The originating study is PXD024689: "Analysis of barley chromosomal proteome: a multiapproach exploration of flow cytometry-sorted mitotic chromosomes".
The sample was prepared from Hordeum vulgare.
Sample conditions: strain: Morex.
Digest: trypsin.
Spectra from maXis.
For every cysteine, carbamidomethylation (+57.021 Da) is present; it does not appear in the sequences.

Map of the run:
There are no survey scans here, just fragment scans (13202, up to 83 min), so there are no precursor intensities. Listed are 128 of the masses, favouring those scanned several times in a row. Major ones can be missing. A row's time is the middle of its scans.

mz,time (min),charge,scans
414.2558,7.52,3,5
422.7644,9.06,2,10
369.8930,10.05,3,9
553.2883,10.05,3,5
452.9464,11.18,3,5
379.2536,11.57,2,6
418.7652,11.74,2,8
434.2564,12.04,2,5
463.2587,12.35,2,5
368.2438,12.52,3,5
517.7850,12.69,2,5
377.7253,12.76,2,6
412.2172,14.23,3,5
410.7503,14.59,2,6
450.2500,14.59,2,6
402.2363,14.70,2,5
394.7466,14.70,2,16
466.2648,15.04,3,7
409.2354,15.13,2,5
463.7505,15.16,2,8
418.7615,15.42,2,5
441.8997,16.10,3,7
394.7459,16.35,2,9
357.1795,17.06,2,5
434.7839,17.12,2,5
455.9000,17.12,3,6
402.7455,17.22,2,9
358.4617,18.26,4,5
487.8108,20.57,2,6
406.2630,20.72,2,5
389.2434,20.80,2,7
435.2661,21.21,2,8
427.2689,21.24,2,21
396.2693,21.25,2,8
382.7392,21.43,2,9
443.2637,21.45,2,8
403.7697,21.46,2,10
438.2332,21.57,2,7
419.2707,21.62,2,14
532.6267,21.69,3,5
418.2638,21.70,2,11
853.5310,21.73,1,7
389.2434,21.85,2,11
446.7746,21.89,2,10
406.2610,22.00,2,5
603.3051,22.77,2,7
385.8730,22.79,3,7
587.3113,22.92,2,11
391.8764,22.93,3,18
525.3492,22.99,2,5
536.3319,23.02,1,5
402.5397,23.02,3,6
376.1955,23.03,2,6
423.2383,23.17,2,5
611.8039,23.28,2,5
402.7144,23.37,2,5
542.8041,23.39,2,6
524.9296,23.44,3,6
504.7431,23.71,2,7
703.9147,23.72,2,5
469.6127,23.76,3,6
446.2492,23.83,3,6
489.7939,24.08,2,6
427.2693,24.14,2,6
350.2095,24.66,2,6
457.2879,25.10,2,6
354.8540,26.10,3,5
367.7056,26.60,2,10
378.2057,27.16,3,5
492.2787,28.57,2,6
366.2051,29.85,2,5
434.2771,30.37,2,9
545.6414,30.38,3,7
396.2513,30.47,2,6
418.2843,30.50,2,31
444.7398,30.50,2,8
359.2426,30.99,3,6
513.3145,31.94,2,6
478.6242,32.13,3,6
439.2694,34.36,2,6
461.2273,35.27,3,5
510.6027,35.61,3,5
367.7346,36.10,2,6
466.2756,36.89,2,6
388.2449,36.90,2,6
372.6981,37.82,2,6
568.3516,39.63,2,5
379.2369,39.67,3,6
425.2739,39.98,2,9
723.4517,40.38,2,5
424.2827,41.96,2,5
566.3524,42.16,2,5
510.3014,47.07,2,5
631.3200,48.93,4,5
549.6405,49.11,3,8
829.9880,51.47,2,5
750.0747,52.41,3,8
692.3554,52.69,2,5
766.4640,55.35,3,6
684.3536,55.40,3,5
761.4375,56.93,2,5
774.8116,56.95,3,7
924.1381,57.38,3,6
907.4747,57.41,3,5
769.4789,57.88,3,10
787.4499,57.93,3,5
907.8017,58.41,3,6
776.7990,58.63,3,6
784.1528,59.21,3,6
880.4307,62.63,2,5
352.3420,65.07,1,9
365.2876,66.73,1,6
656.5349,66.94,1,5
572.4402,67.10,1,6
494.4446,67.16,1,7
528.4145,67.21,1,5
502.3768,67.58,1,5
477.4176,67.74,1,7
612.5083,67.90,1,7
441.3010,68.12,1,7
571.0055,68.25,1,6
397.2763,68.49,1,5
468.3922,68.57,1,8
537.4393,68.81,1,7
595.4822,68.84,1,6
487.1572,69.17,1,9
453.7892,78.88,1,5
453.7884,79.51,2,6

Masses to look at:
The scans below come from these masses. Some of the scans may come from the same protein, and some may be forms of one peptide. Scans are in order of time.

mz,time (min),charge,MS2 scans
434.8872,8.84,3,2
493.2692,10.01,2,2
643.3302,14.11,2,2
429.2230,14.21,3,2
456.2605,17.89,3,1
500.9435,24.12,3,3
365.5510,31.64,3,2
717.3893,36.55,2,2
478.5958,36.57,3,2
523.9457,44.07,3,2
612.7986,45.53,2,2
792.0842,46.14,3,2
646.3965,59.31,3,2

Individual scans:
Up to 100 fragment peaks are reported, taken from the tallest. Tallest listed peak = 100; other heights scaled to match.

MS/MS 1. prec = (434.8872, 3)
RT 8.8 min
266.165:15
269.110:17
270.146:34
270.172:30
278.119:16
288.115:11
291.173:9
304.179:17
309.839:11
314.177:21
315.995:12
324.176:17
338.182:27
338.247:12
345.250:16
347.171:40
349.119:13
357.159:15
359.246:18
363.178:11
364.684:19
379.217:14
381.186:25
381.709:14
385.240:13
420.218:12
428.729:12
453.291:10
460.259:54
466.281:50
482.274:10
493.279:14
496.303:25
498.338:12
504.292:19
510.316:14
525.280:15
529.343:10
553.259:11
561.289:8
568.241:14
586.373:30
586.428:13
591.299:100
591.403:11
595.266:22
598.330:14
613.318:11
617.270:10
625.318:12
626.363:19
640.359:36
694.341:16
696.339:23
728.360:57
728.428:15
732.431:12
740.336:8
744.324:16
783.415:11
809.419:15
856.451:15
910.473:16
Assigned peaks: 347.171 -> y3+; 460.259 -> y4+; 591.299 -> y5+; 728.360 -> y6+; 364.684 -> y6++; 856.451 -> y7+; 428.729 -> y7++; 420.218 -> y7-NH3++; 694.341 -> b6-H2O+
Proposed peptide: VTMDKHMIDGR (very likely)
From: Predicted protein (LOC123425535, F2DHC7)

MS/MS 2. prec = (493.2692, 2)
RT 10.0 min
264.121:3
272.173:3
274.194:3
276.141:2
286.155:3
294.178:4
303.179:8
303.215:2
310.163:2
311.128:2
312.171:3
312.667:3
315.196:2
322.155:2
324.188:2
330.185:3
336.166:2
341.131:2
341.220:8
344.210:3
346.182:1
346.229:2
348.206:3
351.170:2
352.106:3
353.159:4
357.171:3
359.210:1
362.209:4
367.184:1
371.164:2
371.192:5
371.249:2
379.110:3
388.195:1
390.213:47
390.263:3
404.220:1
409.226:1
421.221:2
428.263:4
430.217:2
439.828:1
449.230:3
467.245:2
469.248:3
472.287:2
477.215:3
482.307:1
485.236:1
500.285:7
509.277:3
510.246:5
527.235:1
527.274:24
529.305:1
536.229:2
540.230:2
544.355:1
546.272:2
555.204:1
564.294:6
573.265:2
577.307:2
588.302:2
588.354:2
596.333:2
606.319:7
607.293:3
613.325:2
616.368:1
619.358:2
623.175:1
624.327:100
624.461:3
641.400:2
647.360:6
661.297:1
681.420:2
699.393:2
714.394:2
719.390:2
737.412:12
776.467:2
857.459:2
Assigned peaks: 303.179 -> y3+; 390.213 -> y4+; 527.274 -> y5+; 624.327 -> y6+; 312.667 -> y6++; 737.412 -> y7+; 362.209 -> b3+; 286.155 -> y3-NH3+; 510.246 -> y5-NH3+; 606.319 -> y6-H2O+; 322.155 -> int(PHS); 348.206 -> int(LPH); 353.159 -> int(HSAG)
Proposed peptide: TFLPHSAGR (near certain)
From: Small ribosomal subunit protein uS7c (F2CT61)

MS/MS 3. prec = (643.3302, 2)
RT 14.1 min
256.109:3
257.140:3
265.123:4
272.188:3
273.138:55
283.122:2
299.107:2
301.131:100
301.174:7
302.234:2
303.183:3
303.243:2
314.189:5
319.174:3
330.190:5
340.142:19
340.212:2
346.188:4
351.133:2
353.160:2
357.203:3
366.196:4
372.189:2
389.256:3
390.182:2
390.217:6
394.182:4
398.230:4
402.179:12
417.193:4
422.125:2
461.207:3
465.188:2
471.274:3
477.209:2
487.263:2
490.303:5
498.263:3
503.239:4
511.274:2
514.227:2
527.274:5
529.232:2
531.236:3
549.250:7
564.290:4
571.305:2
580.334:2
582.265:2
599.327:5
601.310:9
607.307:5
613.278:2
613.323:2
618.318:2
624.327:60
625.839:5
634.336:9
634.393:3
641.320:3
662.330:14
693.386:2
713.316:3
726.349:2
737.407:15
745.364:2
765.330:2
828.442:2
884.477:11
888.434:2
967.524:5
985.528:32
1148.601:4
Relative to scan 2, the neutral mass is about 300.12 Da heavier. Shared peaks include scan 2's y3+, y4+, y5+, y6+ and y7+. Moved by the same mass: that scan's b3+ to 662.330 (b5+ here).
Assigned peaks: 303.183 -> y3+; 390.217 -> y4+; 527.274 -> y5+; 624.327 -> y6+; 737.407 -> y7+; 884.477 -> y8+; 985.528 -> y9+; 1148.601 -> y10+; 301.131 -> b2+; 402.179 -> b3+; 549.250 -> b4+; 662.330 -> b5+; 607.307 -> y6-NH3+; 967.524 -> y9-H2O+; 283.122 -> b2-H2O+; 531.236 -> b4-H2O+; 273.138 -> a2+; 634.336 -> prec-H2O++; 353.160 -> int(HSAG)
Proposed peptide: HYTFLPHSAGR (near certain)
From: Small ribosomal subunit protein uS7c (F2CT61)

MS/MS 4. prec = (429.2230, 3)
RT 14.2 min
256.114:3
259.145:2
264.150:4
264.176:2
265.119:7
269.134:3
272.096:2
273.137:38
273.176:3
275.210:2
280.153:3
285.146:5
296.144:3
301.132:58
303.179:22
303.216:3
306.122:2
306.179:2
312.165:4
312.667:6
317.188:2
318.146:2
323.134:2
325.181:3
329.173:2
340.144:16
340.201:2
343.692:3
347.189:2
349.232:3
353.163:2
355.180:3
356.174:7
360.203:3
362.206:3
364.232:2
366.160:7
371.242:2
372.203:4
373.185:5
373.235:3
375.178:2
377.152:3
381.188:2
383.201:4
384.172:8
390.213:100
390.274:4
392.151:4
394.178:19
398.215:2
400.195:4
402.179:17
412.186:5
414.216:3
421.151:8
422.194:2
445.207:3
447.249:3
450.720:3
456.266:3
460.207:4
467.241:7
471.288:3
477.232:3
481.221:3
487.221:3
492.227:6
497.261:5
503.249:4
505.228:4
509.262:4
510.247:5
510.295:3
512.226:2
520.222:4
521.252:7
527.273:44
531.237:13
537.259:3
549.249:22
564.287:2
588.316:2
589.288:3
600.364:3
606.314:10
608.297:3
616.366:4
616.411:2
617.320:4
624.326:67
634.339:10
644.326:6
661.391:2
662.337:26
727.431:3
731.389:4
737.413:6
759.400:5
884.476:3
Same neutral mass as scan 3, at another charge and at about the same time. The peaks in common include that scan's b4+, b5+, y3+, y4+, y5+, y6+, y7+ and y8+.
Assigned peaks: 303.179 -> y3+; 390.213 -> y4+; 527.273 -> y5+; 624.326 -> y6+; 312.667 -> y6++; 737.413 -> y7+; 884.476 -> y8+; 301.132 -> b2+; 402.179 -> b3+; 549.249 -> b4+; 662.337 -> b5+; 372.203 -> y4-H2O+; 373.185 -> y4-NH3+; 509.262 -> y5-H2O+; 510.247 -> y5-NH3+; 606.314 -> y6-H2O+; 360.203 -> y7-H2O++; 384.172 -> b3-H2O+; 531.237 -> b4-H2O+; 644.326 -> b5-H2O+; 273.137 -> a2+; 521.252 -> a4+; 634.339 -> a5+; 265.119 -> int(YT)
Proposed peptide: HYTFLPHSAGR (near certain)
From: Small ribosomal subunit protein uS7c (F2CT61)

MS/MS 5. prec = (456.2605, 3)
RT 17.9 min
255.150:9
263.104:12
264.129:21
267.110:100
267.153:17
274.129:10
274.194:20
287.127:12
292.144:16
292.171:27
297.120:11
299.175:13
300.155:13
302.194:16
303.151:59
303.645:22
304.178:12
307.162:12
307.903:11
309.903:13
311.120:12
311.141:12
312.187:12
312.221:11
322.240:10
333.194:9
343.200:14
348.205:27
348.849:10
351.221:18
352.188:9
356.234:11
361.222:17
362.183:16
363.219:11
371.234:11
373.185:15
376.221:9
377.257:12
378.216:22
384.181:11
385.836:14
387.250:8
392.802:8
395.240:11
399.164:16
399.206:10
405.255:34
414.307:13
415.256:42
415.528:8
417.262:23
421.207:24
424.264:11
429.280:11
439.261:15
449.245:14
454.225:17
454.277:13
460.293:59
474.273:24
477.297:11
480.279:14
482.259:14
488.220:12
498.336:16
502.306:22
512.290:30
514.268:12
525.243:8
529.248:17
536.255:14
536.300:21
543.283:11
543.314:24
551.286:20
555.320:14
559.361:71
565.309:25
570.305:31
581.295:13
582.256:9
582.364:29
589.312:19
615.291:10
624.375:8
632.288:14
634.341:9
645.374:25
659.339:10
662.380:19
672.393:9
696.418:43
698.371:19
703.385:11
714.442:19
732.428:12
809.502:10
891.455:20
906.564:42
Assigned peaks: 274.194 -> y2+; 361.222 -> y3+; 460.293 -> y4+; 559.361 -> y5+; 696.418 -> y6+; 809.502 -> y7+; 405.255 -> y7++; 906.564 -> y8+; 502.306 -> y9++; 267.110 -> b2+; 348.205 -> int(PLH)
Proposed peptide: EHPPPLHVVSVR (near certain)
From: RNA-binding protein NOB1 (LOC123401517, A0A8I6Y9E0)

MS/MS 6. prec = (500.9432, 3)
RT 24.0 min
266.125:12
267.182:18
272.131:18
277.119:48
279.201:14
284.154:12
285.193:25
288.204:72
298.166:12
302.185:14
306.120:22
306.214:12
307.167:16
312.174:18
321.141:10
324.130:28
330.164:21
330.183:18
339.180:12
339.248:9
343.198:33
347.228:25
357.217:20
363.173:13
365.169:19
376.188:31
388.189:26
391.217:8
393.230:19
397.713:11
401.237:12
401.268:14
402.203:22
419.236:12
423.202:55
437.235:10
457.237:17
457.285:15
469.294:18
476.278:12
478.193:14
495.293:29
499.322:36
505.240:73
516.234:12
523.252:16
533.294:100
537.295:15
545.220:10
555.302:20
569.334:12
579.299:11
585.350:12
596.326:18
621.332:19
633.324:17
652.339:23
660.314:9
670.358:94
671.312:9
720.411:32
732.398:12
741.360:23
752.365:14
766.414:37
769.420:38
Assigned peaks: 347.228 -> y3+; 476.278 -> y4+; 533.294 -> y5+; 670.358 -> y6+; 769.420 -> y7+; 343.198 -> b3+; 302.185 -> b5++; 732.398 -> b6+; 652.339 -> y6-H2O+; 585.350 -> b5-H2O+; 306.120 -> int(HGE-H2O); 324.130 -> int(HGE); 357.217 -> int(KDL); 376.188 -> int(DLF); 423.202 -> int(EVHG)
Proposed peptide: VKDLFEVHGEVTK (near certain)
From: Predicted protein (LOC123406958, F2DIA6)

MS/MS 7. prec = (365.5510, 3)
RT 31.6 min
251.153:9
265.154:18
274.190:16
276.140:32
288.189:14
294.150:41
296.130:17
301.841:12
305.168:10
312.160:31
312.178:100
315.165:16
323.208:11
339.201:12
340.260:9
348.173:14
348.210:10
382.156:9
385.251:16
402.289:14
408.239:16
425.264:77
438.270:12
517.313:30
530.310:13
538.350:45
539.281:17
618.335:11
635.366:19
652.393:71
Assigned peaks: 312.178 -> y2+; 425.264 -> y3+; 538.350 -> y4+; 652.393 -> y5+; 408.239 -> y3-NH3+; 635.366 -> y5-NH3+; 312.160 -> b3-H2O+; 539.281 -> b5-H2O+; 315.165 -> int(SLN)
Proposed peptide: IESLNLLHR (near certain)
From: isopentenyl-diphosphate Delta-isomerase (LOC123425793, F2CVC1)

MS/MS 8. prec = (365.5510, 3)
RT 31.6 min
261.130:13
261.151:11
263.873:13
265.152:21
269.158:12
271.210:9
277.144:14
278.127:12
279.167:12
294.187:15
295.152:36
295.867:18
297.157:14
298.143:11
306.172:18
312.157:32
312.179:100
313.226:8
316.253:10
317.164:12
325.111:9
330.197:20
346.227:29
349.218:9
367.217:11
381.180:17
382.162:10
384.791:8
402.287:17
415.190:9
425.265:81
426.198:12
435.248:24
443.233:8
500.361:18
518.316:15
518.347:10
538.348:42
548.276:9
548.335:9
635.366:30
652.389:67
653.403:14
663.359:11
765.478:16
Same precursor as scan 7 and at about the same time. Shared peaks include scan 7's y2+, y3+, y4+ and y5+.
Assigned peaks: 312.179 -> y2+; 425.265 -> y3+; 538.348 -> y4+; 652.389 -> y5+; 765.478 -> y6+; 295.152 -> y2-NH3+; 635.366 -> y5-NH3+; 312.157 -> b3-H2O+
Proposed peptide: IESLNLLHR (near certain)
From: isopentenyl-diphosphate Delta-isomerase (LOC123425793, F2CVC1)

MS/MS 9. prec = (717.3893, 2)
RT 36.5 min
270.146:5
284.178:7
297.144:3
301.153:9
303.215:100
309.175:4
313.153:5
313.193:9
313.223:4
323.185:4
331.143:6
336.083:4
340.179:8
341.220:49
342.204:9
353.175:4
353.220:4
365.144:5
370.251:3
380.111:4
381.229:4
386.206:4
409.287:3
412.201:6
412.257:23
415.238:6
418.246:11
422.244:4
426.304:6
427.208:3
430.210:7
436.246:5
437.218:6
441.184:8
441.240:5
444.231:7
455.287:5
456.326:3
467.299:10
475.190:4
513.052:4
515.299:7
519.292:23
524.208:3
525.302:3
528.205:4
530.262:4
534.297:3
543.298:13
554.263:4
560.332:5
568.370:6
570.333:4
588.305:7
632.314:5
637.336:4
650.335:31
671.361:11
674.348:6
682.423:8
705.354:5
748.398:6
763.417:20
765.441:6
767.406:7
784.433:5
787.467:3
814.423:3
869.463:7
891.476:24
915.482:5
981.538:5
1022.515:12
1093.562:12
Assigned peaks: 303.215 -> y2+; 418.246 -> y3+; 519.292 -> y4+; 650.335 -> y5+; 763.417 -> y6+; 891.476 -> y7+; 1022.515 -> y8+; 1093.562 -> y9+; 341.220 -> b3+; 412.257 -> b4+; 543.298 -> b5+; 671.361 -> b6+; 915.482 -> b8+; 313.223 -> a3+; 331.143 -> int(QAM); 444.231 -> int(LQAM)
Proposed peptide: VLQAMQLMTDKR (near certain)
From: CBS domain-containing protein (LOC123447705, M0Z0Z8)

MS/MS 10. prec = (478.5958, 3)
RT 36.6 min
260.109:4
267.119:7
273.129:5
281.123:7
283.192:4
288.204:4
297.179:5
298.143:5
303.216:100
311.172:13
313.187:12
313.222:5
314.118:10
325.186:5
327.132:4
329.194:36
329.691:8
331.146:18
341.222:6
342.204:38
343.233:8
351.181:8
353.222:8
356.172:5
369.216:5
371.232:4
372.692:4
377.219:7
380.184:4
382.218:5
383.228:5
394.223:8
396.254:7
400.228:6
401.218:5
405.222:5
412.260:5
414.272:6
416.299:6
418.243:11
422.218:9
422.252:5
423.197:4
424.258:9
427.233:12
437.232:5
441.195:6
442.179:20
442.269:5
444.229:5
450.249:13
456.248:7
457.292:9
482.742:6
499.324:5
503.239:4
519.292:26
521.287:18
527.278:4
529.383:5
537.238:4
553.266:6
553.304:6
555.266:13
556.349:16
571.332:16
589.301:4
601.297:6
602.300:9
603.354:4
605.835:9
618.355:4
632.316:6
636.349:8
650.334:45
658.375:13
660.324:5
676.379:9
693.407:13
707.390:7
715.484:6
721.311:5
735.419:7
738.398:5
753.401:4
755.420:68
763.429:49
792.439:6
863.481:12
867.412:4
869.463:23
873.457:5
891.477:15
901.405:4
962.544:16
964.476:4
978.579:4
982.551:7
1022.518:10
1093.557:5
Same neutral mass as scan 9, at another charge and at about the same time. Shared peaks include scan 9's b4+, y2+, y3+, y4+, y5+, y7+, y8+ and y9+.
Assigned peaks: 303.216 -> y2+; 418.243 -> y3+; 519.292 -> y4+; 650.334 -> y5+; 891.477 -> y7+; 1022.518 -> y8+; 1093.557 -> y9+; 341.222 -> b3+; 412.260 -> b4+; 401.218 -> y3-NH3+; 632.316 -> y5-H2O+; 313.222 -> a3+; 313.187 -> int(LQA); 331.146 -> int(QAM); 444.229 -> int(LQAM)
Proposed peptide: VLQAMQLMTDKR (near certain)
From: CBS domain-containing protein (LOC123447705, M0Z0Z8)
Further peaks fit a co-eluting peptide: LLAGVTIAHGGVVPK [z=3] - 499.324 -> y5+; 556.349 -> y6+; 693.407 -> y7+; 978.579 -> y10+

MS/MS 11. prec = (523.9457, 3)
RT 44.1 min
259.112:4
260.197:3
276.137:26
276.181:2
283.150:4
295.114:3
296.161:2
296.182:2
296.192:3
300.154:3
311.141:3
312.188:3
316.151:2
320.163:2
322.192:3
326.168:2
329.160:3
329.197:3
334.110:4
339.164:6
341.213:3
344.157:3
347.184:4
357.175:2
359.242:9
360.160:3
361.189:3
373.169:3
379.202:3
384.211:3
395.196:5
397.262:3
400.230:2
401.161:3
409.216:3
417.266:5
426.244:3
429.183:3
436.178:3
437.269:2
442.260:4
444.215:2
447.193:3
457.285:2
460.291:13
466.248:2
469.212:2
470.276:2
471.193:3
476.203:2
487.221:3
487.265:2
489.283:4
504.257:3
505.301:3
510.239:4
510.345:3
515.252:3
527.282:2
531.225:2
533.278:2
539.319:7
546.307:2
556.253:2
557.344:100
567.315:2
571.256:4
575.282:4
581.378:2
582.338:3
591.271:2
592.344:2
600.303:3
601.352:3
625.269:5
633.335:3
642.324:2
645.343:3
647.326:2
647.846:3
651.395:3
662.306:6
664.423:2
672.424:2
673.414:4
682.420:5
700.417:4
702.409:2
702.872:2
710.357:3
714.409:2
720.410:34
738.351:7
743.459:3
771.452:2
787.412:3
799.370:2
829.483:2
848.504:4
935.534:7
Assigned peaks: 359.242 -> y3+; 460.291 -> y4+; 557.344 -> y5+; 720.410 -> y6+; 848.504 -> y7+; 935.534 -> y8+; 647.846 -> y11++; 276.137 -> b2+; 702.872 -> y12-H2O++; 259.112 -> b2-NH3+; 487.221 -> b4-NH3+; 334.110 -> int(DMS); 360.160 -> int(IDM); 361.189 -> int(SKY-H2O); 379.202 -> int(SKY); 447.193 -> int(IDMS); 510.239 -> int(MSKY)
Proposed peptide: FQIDMSKYPTLAR (near certain)
From: glutathione transferase (LOC123396507, A0A8I6XNK1)

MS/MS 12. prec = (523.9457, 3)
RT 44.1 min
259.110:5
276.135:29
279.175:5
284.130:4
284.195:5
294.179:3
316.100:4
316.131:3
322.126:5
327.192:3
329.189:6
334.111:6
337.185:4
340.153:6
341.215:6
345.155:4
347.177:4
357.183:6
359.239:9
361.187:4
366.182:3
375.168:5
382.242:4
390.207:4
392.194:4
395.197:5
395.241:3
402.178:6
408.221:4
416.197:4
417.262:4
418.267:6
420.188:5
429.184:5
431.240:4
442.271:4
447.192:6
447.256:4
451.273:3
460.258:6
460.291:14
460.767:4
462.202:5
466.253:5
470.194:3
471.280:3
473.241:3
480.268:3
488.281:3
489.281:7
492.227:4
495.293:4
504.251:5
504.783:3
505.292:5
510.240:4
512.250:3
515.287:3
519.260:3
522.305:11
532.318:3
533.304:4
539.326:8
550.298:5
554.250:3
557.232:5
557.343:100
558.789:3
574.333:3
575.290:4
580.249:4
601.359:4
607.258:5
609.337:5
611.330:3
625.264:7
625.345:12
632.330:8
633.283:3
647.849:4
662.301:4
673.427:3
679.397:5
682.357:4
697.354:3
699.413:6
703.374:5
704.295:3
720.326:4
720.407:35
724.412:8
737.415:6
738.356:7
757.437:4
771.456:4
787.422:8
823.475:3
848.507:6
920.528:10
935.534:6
The same precursor as scan 11 and at about the same time. Shared peaks include scan 11's b2+, y3+, y4+, y5+, y6+, y7+, y8+ and y11++.
Assigned peaks: 359.239 -> y3+; 460.291 -> y4+; 557.343 -> y5+; 279.175 -> y5++; 720.407 -> y6+; 848.507 -> y7+; 935.534 -> y8+; 647.849 -> y11++; 276.135 -> b2+; 504.251 -> b4+; 259.110 -> b2-NH3+; 316.100 -> int(DMS-H2O); 334.111 -> int(DMS); 347.177 -> int(MSK); 447.192 -> int(IDMS); 462.202 -> int(DMSK); 510.240 -> int(MSKY)
Proposed peptide: FQIDMSKYPTLAR (near certain)
From: glutathione transferase (LOC123396507, A0A8I6XNK1)

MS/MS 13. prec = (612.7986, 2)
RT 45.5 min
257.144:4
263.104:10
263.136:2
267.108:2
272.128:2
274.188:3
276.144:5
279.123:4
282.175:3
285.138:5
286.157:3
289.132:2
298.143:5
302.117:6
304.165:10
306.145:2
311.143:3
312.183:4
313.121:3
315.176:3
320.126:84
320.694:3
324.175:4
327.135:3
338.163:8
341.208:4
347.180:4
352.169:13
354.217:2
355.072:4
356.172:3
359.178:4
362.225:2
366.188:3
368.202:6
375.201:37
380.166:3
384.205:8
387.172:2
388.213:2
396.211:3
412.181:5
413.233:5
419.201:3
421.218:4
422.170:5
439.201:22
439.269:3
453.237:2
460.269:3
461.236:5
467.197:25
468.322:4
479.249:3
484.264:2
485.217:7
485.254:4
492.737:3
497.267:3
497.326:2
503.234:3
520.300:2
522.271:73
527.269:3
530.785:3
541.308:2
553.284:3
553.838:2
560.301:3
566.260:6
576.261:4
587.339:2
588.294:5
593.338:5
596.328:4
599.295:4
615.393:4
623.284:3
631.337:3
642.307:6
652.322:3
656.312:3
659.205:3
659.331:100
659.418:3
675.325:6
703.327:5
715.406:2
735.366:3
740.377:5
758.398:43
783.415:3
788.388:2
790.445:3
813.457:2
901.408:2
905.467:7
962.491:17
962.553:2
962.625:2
Assigned peaks: 304.165 -> y2+; 375.201 -> y3+; 522.271 -> y4+; 659.331 -> y5+; 758.398 -> y6+; 905.467 -> y7+; 453.237 -> y7++; 962.491 -> y8+; 263.104 -> b2+; 320.126 -> b3+; 467.197 -> b4+; 566.260 -> b5+; 703.327 -> b6+; 352.169 -> b6++; 286.157 -> y2-H2O+; 642.307 -> y5-NH3+; 302.117 -> b3-H2O+; 439.201 -> a4+; 675.325 -> a6+; 257.144 -> int(HF-CO); 285.138 -> int(HF); 356.172 -> int(HFA); 384.205 -> int(FVH); 485.217 -> int(HFAE)
Proposed peptide: DFGFVHFAER (near certain)
From: Predicted protein (LOC123406958, F2DIA6)

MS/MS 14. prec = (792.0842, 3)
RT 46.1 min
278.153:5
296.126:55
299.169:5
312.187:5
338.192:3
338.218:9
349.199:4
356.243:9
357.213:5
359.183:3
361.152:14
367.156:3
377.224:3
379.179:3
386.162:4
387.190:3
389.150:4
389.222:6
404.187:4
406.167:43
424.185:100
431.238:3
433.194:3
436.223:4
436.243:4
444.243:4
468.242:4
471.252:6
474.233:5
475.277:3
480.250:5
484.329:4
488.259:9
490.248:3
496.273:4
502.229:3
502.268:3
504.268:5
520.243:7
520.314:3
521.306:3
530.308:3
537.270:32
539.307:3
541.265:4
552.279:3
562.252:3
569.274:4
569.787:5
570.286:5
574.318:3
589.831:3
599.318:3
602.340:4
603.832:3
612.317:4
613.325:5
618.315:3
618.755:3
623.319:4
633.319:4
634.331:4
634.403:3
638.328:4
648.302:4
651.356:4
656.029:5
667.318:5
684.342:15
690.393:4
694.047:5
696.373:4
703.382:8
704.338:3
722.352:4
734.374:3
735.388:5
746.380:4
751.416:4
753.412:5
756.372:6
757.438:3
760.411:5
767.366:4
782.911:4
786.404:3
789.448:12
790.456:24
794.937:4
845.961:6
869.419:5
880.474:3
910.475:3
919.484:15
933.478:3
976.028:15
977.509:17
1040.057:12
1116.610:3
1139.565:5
Assigned peaks: 296.126 -> y3+; 424.185 -> y4+; 537.270 -> y5+; 684.342 -> y6+; 869.419 -> y8+; 357.213 -> b4+; 623.319 -> b6+; 751.416 -> b7+; 753.412 -> b13++; 919.484 -> b16++; 976.028 -> b17++; 1040.057 -> b18++; 520.243 -> y5-NH3+; 667.318 -> y6-NH3+; 618.315 -> y11-NH3++; 910.475 -> b16-H2O++; 786.404 -> prec-NH3+++; 387.190 -> int(KEE); 389.222 -> int(FIQ)
Proposed peptide: AVVSEHKEELNRLNAFIQGGY (very likely)
From: CBS domain-containing protein (LOC123447705, M0Z0Z8)

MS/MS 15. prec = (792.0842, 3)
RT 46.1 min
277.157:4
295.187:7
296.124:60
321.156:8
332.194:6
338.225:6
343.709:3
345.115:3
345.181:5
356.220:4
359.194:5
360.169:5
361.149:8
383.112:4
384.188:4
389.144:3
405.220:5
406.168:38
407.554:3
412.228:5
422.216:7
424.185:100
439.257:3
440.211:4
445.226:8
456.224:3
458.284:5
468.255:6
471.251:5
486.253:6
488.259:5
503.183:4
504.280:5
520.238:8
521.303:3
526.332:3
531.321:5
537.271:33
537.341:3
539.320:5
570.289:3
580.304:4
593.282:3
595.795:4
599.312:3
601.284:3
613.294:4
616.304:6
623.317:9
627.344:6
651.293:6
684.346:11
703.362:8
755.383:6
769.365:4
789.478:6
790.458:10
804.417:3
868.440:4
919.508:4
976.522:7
Same precursor as scan 14 and at about the same time. Shared peaks include that scan's b6+, y3+, y4+, y5+ and y6+.
Assigned peaks: 296.124 -> y3+; 424.185 -> y4+; 537.271 -> y5+; 684.346 -> y6+; 755.383 -> y7+; 486.253 -> b5+; 623.317 -> b6+; 520.238 -> y5-NH3+; 468.255 -> b5-H2O+
Proposed peptide: AVVSEHKEELNRLNAFIQGGY (very likely)
From: CBS domain-containing protein (LOC123447705, M0Z0Z8)

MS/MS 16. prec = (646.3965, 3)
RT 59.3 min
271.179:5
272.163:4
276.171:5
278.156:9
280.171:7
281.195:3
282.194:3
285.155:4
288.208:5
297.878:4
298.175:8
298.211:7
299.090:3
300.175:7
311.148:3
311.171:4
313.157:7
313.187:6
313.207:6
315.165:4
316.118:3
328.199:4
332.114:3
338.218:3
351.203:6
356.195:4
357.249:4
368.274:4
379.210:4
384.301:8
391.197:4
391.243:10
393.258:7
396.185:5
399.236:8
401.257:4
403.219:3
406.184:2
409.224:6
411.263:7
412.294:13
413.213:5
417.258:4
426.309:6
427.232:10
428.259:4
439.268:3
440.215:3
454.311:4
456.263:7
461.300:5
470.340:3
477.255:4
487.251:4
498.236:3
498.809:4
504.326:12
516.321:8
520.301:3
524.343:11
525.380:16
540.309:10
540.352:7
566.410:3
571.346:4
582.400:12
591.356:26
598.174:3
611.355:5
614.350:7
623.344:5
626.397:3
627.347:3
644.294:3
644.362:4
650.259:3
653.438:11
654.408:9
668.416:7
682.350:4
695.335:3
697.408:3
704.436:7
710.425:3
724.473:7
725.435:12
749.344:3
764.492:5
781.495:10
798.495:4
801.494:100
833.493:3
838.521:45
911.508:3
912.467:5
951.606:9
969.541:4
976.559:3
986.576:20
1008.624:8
Assigned peaks: 278.156 -> y2+; 391.243 -> y3+; 504.326 -> y4+; 591.356 -> y5+; 704.436 -> y6+; 801.494 -> y7+; 401.257 -> y7++; 986.576 -> y9+; 412.294 -> b4+; 525.380 -> b5+; 582.400 -> b6+; 653.438 -> b7+; 724.473 -> b8+; 781.495 -> b9+; 838.521 -> b10+; 951.606 -> b11+; 1008.624 -> b12+; 969.541 -> y9-NH3+; 281.195 -> b3-H2O+; 384.301 -> a4+; 285.155 -> int(GGIG); 313.187 -> int(LGAA); 356.195 -> int(GIGQ); 411.263 -> int(PLSL)
Proposed peptide: KVAILGAAGGIGQPLSLLMK (near certain)
From: Malate dehydrogenase (LOC123443983, A0A8I7B5H1)

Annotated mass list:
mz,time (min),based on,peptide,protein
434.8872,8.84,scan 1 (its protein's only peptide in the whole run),VTMDKHMIDGR,Predicted protein (F2DHC7) (rests on one peptide)
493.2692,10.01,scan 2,TFLPHSAGR,Small ribosomal subunit protein uS7c (F2CT61)
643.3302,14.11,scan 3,HYTFLPHSAGR,Small ribosomal subunit protein uS7c (F2CT61)
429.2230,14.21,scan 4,HYTFLPHSAGR,Small ribosomal subunit protein uS7c (F2CT61)
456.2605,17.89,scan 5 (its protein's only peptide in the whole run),EHPPPLHVVSVR,RNA-binding protein NOB1 (A0A8I6Y9E0) (rests on one peptide)
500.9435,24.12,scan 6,VKDLFEVHGEVTK,Predicted protein (F2DIA6)
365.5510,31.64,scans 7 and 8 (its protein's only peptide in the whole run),IESLNLLHR,isopentenyl-diphosphate Delta-isomerase (F2CVC1) (rests on one peptide)
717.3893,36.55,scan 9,VLQAMQLMTDKR,CBS domain-containing protein (M0Z0Z8)
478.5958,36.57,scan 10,VLQAMQLMTDKR,CBS domain-containing protein (M0Z0Z8)
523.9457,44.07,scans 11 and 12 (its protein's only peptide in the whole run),FQIDMSKYPTLAR,glutathione transferase (A0A8I6XNK1) (rests on one peptide)
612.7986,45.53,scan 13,DFGFVHFAER,Predicted protein (F2DIA6)
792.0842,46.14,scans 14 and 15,AVVSEHKEELNRLNAFIQGGY,CBS domain-containing protein (M0Z0Z8)
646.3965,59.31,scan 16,KVAILGAAGGIGQPLSLLMK,Malate dehydrogenase (A0A8I7B5H1)

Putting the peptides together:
- Scans 2, 3 and 4: 2 peptides of Small ribosomal subunit protein uS7c (F2CT61). These scans cover residues 41-51 of its 200 residues.
- Scans 6 and 13: 2 peptides of Predicted protein (LOC123406958, F2DIA6). These scans cover residues 305-317 and 330-339 of its 469 residues.
- Scans 9, 10, 14 and 15: 2 peptides of CBS domain-containing protein (LOC123447705, M0Z0Z8). These scans cover residues 150-161 and 185-205 of its 205 residues.